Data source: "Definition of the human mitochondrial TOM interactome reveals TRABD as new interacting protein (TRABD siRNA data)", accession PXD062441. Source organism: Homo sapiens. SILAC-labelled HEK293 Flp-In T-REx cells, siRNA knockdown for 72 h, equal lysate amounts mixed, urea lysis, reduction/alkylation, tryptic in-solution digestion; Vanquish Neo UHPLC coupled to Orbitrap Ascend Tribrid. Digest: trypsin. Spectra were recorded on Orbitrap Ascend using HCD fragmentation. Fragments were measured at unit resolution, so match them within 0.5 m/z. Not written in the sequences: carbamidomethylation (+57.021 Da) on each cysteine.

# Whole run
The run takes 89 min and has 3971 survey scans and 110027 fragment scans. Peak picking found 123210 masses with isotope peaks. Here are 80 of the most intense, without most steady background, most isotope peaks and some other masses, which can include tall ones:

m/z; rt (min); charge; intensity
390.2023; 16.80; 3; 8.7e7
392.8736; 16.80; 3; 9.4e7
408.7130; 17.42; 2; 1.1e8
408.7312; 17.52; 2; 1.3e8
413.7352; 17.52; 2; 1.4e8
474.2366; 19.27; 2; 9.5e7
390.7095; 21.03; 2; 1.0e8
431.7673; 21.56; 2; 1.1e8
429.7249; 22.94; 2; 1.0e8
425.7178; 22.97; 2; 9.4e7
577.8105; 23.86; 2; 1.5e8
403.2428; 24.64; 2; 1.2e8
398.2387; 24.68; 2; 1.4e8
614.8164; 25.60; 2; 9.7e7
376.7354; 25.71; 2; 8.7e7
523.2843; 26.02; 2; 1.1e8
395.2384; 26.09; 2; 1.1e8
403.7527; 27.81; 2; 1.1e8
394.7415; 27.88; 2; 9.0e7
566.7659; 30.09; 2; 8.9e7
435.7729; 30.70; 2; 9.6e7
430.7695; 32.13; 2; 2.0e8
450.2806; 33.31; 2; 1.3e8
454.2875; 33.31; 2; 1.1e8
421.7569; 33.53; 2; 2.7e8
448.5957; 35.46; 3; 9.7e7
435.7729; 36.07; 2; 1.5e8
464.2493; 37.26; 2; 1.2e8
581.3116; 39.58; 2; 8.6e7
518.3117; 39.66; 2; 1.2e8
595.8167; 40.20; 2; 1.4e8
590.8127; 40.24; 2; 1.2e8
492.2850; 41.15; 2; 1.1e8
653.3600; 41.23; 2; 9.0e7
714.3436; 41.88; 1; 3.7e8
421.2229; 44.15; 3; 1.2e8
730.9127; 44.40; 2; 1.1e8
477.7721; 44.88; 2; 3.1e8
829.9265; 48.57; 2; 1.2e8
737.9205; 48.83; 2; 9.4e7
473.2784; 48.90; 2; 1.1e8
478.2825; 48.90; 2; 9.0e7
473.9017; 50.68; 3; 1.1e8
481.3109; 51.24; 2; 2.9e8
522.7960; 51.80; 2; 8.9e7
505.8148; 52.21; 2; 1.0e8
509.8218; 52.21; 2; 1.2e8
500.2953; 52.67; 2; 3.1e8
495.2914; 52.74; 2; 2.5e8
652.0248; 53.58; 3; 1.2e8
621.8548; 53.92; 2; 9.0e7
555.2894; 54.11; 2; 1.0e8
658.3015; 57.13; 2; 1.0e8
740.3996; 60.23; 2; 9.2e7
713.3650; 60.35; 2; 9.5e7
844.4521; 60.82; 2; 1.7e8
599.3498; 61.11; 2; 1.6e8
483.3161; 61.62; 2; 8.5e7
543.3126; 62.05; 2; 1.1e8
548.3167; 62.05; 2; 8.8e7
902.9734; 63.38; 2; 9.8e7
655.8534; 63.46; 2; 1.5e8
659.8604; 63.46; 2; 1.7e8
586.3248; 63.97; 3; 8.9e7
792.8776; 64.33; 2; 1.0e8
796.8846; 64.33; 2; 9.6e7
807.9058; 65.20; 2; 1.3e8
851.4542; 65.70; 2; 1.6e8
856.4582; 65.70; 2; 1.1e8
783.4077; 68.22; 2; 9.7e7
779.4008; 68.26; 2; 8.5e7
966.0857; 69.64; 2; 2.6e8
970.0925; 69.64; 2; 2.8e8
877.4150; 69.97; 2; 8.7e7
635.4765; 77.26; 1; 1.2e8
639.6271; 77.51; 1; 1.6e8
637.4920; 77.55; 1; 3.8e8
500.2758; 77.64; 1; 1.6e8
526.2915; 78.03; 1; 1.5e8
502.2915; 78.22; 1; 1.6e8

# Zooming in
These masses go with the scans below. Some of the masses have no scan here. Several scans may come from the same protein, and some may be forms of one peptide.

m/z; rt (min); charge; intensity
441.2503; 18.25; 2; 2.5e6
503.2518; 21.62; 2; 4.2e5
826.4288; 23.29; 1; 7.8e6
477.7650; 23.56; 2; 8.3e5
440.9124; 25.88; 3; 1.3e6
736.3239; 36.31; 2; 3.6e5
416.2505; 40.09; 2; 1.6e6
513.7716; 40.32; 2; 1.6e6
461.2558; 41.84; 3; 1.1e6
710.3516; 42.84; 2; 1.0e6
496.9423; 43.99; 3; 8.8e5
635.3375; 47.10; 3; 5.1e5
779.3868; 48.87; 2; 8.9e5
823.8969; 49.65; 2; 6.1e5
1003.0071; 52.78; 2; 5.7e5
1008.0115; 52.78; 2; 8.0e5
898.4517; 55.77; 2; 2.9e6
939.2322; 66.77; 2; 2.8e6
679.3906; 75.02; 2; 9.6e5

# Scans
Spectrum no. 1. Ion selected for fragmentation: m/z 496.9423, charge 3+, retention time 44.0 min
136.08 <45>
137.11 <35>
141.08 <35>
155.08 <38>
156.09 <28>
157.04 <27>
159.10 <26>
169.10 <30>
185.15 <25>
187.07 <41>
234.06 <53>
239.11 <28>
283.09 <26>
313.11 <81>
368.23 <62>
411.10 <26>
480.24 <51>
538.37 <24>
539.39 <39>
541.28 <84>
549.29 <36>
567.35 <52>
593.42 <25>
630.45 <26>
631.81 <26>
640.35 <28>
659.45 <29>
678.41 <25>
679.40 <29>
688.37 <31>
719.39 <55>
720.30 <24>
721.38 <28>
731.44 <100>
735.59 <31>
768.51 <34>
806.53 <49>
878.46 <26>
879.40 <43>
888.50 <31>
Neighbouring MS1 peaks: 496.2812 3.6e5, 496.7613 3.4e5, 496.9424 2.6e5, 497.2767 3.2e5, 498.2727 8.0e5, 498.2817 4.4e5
Fragment matches:
y1+: 185.15
y2+: 313.11
y4+: 541.28
y5+: 640.35
y6+: 768.51
y11++: 688.37
b4+: 480.24
b5+: 593.42
b6+: 721.38
y7-H2O+: 878.46
y11-H2O++: 679.40
Interpretation: LQHTLQQVLDQR[Label:13C(6)15N(4)], 99%

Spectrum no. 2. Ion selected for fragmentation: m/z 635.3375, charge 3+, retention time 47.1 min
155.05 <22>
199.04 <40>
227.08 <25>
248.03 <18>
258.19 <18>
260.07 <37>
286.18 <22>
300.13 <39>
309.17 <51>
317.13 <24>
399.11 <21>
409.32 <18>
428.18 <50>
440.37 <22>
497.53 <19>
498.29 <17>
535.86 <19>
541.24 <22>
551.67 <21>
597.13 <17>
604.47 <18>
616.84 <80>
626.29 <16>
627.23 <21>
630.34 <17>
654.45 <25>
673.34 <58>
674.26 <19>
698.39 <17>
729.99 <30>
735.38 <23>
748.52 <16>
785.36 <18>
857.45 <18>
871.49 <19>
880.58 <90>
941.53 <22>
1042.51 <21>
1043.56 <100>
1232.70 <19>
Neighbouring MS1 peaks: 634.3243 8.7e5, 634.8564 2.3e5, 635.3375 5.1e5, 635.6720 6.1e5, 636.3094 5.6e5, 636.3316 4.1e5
Fragment matches:
y1+: 155.05
y6+: 654.45
y8+: 880.58
y11+: 1232.70
y11++: 616.84
y12++: 673.34
y13++: 729.99
b11++: 626.29
b3-H2O+: 300.13
b4-H2O+: 428.18
b5-H2O+: 541.24
Interpretation: EGMQLISEK[Label:13C(6)15N(2)]PETEAVVK[Label:13C(6)15N(2)], 90%

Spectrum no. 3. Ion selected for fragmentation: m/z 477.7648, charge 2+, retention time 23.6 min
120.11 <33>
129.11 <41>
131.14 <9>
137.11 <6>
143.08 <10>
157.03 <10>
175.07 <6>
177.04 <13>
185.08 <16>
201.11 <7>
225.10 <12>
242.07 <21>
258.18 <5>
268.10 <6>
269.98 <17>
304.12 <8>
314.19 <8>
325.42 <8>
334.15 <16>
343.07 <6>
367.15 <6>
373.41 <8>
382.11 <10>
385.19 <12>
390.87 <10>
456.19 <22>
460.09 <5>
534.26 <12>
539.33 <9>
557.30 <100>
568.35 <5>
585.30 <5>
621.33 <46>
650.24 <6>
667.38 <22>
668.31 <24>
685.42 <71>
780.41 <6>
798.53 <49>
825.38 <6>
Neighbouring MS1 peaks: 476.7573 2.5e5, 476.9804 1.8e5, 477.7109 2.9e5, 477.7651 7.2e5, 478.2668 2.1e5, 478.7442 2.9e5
Fragment matches:
y1+: 185.08
y2+: 314.19
y3+: 385.19
y4+: 456.19
y5+: 557.30
y6+: 685.42
y6++: 343.07
y7+: 798.53
b2+: 157.03
y3-H2O+: 367.15
y5-H2O+: 539.33
y6-H2O+: 667.38
y6-NH3+: 668.31
y6-H2O++: 334.15
y7-H2O+: 780.41
y7-H2O++: 390.87
a2+: 129.11
a3+: 242.07
Interpretation: GVLQTAAER[Label:13C(6)15N(4)], 99%

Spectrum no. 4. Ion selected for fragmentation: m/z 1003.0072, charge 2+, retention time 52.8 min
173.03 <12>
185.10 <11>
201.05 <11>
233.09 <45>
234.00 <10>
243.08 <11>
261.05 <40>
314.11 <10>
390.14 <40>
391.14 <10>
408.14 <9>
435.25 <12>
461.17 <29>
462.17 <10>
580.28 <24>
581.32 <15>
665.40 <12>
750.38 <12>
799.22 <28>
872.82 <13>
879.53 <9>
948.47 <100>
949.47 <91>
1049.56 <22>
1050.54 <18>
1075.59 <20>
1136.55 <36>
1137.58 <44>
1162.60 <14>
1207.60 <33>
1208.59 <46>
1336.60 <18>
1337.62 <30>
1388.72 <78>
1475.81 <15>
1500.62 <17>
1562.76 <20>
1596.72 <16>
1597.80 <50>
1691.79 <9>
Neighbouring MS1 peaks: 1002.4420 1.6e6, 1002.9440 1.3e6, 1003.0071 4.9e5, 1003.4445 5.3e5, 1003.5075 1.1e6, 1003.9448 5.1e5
Fragment matches:
y3+: 435.25
y5+: 665.40
y7+: 879.53
y9+: 1075.59
y10+: 1162.60
y12+: 1388.72
y13+: 1475.81
y14+: 1562.76
y15+: 1691.79
b2+: 201.05
b3+: 314.11
a2+: 173.03
Interpretation: TVIESSPESPVTITEPYR, 99%

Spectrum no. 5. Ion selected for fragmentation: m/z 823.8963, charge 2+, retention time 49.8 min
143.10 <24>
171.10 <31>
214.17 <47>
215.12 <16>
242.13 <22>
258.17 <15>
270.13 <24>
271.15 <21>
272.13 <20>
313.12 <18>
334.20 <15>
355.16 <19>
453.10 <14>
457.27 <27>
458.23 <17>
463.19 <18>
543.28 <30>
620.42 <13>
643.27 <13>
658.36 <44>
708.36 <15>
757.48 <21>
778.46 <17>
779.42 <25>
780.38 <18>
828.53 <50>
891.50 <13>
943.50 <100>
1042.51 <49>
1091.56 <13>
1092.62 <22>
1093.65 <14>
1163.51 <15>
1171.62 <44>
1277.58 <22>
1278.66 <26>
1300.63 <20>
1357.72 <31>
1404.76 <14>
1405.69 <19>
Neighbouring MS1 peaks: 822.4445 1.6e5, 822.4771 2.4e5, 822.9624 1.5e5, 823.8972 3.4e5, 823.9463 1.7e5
Fragment matches:
y5+: 543.28
y6+: 658.36
y7+: 757.48
y8+: 828.53
y9+: 943.50
y10+: 1042.51
y11+: 1171.62
y12+: 1300.63
y13+: 1357.72
b2+: 143.10
y15-H2O++: 779.42
Interpretation: AAFGEEVDAVDTGISR[Label:13C(6)15N(4)], 99%

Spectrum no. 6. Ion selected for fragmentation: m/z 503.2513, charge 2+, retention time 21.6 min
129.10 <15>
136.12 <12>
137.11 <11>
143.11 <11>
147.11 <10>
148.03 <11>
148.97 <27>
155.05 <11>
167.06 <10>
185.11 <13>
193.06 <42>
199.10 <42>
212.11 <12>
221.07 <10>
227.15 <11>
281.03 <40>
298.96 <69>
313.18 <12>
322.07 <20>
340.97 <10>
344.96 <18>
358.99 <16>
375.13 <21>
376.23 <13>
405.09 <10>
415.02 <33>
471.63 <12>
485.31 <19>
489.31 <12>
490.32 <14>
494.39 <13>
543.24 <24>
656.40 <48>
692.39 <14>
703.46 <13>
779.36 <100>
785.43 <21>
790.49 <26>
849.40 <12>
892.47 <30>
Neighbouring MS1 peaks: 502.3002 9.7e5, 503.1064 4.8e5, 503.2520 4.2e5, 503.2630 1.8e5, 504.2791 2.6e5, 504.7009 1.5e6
Fragment matches:
y1+: 155.05
y2+: 212.11
y3+: 375.13
y4+: 490.32
y6+: 692.39
y7+: 779.36
y8+: 892.47
b2+: 227.15
a2+: 199.10
precursor-H2O++: 494.39
imm. Y: 136.12
Interpretation: ILSSDDYGK[Label:13C(6)15N(2)], 99%

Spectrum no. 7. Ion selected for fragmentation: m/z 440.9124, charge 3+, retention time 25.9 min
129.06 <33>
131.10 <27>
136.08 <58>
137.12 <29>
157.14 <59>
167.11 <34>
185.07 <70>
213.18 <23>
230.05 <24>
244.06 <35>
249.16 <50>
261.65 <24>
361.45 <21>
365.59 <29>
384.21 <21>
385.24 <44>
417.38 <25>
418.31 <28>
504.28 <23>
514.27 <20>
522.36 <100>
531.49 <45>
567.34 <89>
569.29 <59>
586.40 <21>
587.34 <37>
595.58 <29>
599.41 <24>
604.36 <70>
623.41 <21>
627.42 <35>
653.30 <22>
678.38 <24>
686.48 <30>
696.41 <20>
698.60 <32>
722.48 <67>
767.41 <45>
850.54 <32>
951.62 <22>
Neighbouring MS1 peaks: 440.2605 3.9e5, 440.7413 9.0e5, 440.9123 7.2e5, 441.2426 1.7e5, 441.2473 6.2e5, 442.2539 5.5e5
Fragment matches:
y1+: 185.07
y3+: 385.24
y4+: 522.36
y4++: 261.65
y6+: 722.48
y7+: 850.54
y8+: 951.62
y10++: 604.36
b5+: 599.41
b6+: 686.48
b10++: 569.29
y1-H2O+: 167.11
y10-H2O++: 595.58
Interpretation: LQQTQSLHSLR[Label:13C(6)15N(4)], 99%

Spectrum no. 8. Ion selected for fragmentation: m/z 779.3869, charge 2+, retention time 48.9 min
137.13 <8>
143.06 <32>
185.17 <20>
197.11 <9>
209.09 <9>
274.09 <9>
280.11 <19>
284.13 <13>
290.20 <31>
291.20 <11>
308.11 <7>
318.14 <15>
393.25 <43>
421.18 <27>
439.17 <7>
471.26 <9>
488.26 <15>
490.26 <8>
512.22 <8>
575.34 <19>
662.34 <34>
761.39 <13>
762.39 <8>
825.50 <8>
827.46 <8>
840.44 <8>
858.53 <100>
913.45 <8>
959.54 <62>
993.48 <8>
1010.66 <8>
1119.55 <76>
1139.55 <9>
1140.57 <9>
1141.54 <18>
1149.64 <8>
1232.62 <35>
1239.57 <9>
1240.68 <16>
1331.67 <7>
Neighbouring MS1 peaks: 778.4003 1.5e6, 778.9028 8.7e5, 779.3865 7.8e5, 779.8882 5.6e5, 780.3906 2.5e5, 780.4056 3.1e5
Fragment matches:
y2+: 284.13
y4+: 488.26
y5+: 575.34
y6+: 662.34
y7+: 761.39
y8+: 858.53
y9+: 959.54
y10+: 1119.55
y11+: 1232.62
y12+: 1331.67
b4+: 439.17
y1-H2O+: 137.13
y8-H2O+: 840.44
b2-H2O+: 209.09
b3-H2O+: 308.11
b4-H2O+: 421.18
y4-NH3+ or y9-H2O++: 471.26
y7+ M+1: 762.39
Interpretation: EPVICTPVSSGFEK[Label:13C(6)15N(2)], 99%

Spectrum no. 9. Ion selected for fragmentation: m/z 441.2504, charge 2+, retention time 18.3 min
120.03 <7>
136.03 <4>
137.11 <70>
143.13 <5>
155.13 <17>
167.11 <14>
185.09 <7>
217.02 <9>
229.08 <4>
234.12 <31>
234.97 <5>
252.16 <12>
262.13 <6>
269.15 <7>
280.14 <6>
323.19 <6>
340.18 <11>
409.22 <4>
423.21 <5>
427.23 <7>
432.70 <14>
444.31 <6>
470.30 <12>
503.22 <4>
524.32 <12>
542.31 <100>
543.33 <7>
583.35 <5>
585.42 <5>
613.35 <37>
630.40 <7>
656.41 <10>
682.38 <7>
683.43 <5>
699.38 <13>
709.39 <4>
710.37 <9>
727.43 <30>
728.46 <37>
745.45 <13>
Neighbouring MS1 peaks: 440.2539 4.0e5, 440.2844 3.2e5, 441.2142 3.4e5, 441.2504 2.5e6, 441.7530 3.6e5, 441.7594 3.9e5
Fragment matches:
y1+: 155.13
y2+: 269.15
y3+: 340.18
b2+: 280.14
b3+: 427.23
b4+: 542.31
b5+: 613.35
b6+: 727.43
y1-H2O+: 137.11
y3-NH3+: 323.19
b2-H2O+: 262.13
b3-H2O+: 409.22
b4-H2O+: 524.32
b6-H2O+: 709.39
b6-NH3+: 710.37
a6+: 699.38
a2+ or y2-NH3+: 252.16
imm. F: 120.03
b4+ M+1: 543.33
Interpretation: R[Label:13C(6)15N(4)]LFDANK[Label:13C(6)15N(2)], 99%

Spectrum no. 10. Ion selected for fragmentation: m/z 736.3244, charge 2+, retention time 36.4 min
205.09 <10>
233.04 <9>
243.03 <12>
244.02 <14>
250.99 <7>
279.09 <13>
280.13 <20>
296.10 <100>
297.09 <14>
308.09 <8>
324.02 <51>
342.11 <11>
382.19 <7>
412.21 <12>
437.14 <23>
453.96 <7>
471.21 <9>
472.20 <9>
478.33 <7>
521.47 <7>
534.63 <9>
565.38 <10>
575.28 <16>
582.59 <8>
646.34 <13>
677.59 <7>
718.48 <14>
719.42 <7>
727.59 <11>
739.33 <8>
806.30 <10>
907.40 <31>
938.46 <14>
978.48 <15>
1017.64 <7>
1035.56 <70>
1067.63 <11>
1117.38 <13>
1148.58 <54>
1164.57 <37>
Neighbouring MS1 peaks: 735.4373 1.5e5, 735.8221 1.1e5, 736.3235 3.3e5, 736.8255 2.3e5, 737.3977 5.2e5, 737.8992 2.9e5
Fragment matches:
y4+: 412.21
y5+: 575.28
y6+: 646.34
y7+: 806.30
y8+: 907.40
y9+: 978.48
y10+: 1035.56
y11+: 1148.58
b2+: 324.02
b3+: 437.14
b5+: 565.38
y3-H2O+: 279.09
y3-NH3+: 280.13
y10-H2O+: 1017.64
a2+: 296.10
precursor-H2O++: 727.59
Interpretation: CYLGATCAYDAAK[Label:13C(6)15N(2)], 99%

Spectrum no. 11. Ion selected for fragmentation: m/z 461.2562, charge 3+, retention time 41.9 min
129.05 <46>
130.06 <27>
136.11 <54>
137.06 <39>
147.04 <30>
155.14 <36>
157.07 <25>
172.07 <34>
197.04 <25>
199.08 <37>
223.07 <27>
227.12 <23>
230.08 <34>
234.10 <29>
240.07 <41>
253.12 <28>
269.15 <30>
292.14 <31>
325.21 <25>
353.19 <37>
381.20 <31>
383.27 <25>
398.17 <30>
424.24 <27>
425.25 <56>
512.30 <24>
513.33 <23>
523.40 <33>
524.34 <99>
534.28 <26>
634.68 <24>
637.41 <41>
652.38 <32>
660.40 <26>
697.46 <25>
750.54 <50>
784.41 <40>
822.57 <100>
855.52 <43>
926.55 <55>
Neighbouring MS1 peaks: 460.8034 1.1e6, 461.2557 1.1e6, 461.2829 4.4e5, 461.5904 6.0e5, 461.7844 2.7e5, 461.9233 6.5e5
Fragment matches:
y1+: 155.14
y2+: 292.14
y4+: 534.28
y5+: 697.46
y6+: 784.41
y7+: 855.52
y8+: 926.55
b2+: 230.08
b3-H2O+: 325.21
imm. Y: 136.11
Interpretation: TQILAASYELHK[Label:13C(6)15N(2)], 99%

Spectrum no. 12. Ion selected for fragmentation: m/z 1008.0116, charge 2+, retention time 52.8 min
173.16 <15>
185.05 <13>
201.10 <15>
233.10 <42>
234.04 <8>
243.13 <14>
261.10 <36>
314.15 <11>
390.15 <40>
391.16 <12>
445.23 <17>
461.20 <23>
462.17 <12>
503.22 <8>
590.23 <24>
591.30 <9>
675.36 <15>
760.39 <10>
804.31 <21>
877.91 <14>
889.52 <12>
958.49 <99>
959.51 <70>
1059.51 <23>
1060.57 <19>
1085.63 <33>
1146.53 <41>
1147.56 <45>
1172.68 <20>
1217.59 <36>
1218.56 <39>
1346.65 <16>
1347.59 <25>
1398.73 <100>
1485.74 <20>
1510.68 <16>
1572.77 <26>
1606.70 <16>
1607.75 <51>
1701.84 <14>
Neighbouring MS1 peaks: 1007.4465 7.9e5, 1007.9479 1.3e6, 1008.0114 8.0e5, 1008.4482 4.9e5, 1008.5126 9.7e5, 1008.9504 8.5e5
Against scan 4, this peptide measures about 10.01 Da heavier. Shared peaks include that scan's b2+ and b3+. Moved by the same mass: that scan's y3+ to 445.23, y5+ to 675.36, y7+ to 889.52, y9+ to 1085.63, y10+ to 1172.68.
Fragment matches:
y1+: 185.05
y3+: 445.23
y5+: 675.36
y7+: 889.52
y9+: 1085.63
y10+: 1172.68
y12+: 1398.73
y13+: 1485.74
y14+: 1572.77
y15+: 1701.84
b2+: 201.10
b3+: 314.15
a2+: 173.16
Interpretation: TVIESSPESPVTITEPYR[Label:13C(6)15N(4)], 99%

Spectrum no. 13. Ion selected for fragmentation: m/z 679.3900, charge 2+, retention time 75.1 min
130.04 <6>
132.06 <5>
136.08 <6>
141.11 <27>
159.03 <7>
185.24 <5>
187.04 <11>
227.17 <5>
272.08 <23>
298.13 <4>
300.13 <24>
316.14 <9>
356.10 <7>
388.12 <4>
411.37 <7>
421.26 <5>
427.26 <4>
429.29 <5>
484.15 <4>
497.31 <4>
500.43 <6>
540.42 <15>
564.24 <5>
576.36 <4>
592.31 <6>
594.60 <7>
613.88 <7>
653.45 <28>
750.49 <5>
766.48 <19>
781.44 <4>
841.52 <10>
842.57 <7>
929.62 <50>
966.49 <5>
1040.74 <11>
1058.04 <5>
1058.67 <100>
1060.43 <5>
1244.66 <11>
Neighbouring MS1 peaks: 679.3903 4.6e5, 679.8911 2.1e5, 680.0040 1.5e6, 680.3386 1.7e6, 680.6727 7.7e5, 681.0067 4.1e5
Fragment matches:
y1+: 185.24
y2+: 298.13
y3+: 411.37
y4+: 540.42
y5+: 653.45
y6+: 766.48
y7+: 929.62
y8+: 1058.67
y9+: 1244.66
b2+: 300.13
b3+: 429.29
b4+: 592.31
y8-H2O+: 1040.74
y9-H2O++: 613.88
a2+: 272.08
a4+: 564.24
imm. Y: 136.08
imm. W: 159.03
Interpretation: LWEYLLELLR[Label:13C(6)15N(4)], 99%

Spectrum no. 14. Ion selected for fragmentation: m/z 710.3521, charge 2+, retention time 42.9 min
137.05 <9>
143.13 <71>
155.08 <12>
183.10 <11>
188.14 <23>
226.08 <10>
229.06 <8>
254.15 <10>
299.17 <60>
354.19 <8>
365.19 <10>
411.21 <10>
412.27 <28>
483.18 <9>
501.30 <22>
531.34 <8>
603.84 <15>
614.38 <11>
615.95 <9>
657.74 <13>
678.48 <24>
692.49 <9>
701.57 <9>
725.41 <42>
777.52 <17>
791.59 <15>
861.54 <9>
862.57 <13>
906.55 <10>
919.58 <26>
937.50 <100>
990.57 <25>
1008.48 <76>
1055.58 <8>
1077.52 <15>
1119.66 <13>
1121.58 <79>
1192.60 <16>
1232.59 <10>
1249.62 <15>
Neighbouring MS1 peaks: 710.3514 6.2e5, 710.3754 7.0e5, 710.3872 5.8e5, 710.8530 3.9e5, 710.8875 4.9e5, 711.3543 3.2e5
Fragment matches:
y1+: 155.08
y2+: 226.08
y3+: 354.19
y4+: 501.30
y5+: 614.38
y6+: 777.52
y7+: 906.55
y9+: 1077.52
y10+: 1192.60
y1-H2O+: 137.05
precursor-H2O++: 701.57
Interpretation: LNDGNEYLFQAK[Label:13C(6)15N(2)], 90%

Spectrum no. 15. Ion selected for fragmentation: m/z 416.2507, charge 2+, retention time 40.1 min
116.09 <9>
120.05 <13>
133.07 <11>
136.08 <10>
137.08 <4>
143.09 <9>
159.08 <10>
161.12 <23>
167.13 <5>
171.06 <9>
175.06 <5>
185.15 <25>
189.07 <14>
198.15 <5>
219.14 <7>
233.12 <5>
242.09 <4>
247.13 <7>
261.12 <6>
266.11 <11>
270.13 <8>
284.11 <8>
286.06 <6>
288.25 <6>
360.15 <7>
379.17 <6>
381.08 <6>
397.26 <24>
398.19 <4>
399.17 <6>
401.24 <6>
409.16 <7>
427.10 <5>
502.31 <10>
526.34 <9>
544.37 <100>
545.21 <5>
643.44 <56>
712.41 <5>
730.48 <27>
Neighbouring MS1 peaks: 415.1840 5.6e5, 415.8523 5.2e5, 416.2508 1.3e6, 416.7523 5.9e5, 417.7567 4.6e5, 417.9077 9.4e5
Fragment matches:
y1+: 185.15
y2+: 284.11
y3+: 397.26
y4+: 544.37
y5+: 643.44
y6+: 730.48
b2+: 189.07
b3+: 288.25
y1-H2O+: 167.13
y2-H2O+: 266.11
y4-H2O+: 526.34
y6-H2O+: 712.41
b2-H2O+: 171.06
b3-H2O+: 270.13
a2+: 161.12
imm. F: 120.05
y3+ M+1: 398.19
y4+ M+1: 545.21
Interpretation: TSVFLVR[Label:13C(6)15N(4)], 99%

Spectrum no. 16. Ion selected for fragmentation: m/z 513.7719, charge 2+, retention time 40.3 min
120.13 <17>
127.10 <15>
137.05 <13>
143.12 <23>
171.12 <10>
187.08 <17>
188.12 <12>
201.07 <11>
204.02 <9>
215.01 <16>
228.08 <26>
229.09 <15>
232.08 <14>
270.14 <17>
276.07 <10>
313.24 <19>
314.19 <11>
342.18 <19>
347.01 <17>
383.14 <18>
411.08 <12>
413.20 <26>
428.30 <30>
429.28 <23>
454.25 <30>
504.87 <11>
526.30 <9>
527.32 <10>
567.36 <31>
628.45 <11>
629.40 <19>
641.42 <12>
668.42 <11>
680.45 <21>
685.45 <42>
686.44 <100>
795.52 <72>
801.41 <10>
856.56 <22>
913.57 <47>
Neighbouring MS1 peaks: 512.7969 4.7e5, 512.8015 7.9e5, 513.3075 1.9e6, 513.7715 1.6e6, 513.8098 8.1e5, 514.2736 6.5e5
Fragment matches:
y2+: 270.14
y3+: 383.14
y4+: 454.25
y5+: 567.36
y6+: 680.45
y7+: 795.52
b2+: 232.08
b3+: 347.01
y1-H2O+: 137.05
a2+: 204.02
precursor-H2O++: 504.87
Interpretation: ACDILAIDK[Label:13C(6)15N(2)], 99%

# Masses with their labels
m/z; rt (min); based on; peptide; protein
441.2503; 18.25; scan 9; R[Label:13C(6)15N(4)]LFDANK[Label:13C(6)15N(2)]; SPTBN1 (or a close relative)
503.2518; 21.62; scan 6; ILSSDDYGK[Label:13C(6)15N(2)]; SPTBN1
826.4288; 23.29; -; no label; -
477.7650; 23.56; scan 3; GVLQTAAER[Label:13C(6)15N(4)]; GEMIN5
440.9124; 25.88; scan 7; LQQTQSLHSLR[Label:13C(6)15N(4)]; DFFA
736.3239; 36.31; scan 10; CYLGATCAYDAAK[Label:13C(6)15N(2)]; GEMIN5
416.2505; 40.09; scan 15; TSVFLVR[Label:13C(6)15N(4)]; GEMIN5
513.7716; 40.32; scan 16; ACDILAIDK[Label:13C(6)15N(2)]; DFFA
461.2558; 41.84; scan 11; TQILAASYELHK[Label:13C(6)15N(2)]; SPTBN1
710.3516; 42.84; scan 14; LNDGNEYLFQAK[Label:13C(6)15N(2)]; SPTBN1
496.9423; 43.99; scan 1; LQHTLQQVLDQR[Label:13C(6)15N(4)]; DFFA
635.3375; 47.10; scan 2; EGMQLISEK[Label:13C(6)15N(2)]PETEAVVK[Label:13C(6)15N(2)]; SPTBN1
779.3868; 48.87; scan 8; EPVICTPVSSGFEK[Label:13C(6)15N(2)]; GEMIN5
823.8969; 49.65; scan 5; AAFGEEVDAVDTGISR[Label:13C(6)15N(4)]; DFFA
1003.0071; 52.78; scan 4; TVIESSPESPVTITEPYR; GEMIN5
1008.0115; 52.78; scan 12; TVIESSPESPVTITEPYR[Label:13C(6)15N(4)]; GEMIN5
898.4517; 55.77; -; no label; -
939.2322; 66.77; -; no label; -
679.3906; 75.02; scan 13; LWEYLLELLR[Label:13C(6)15N(4)]; SPTBN1

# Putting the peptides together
- Scans 1, 5, 7 and 16: 4 peptides of DNA fragmentation factor subunit alpha (DFFA, O00273). These scans cover residues 46-54, 171-182, 214-229 and 297-307 of its 331 residues.
- Scans 2, 6, 9, 11, 13 and 14: 6 peptides of Spectrin beta chain, non-erythrocytic 1 (SPTBN1, Q01082). These scans cover residues 509-518, 660-668, 1336-1352, 1375-1381, 1798-1809 and 2279-2290 of its 2364 residues. 1 of the peptides could also come from a close relative.
- Scans 3, 4, 8, 10, 12 and 15: 5 peptides of Gem-associated protein 5 (GEMIN5, Q8TEQ6). These scans cover residues 34-40, 616-633, 802-815, 934-942 and 1045-1057 of its 1508 residues.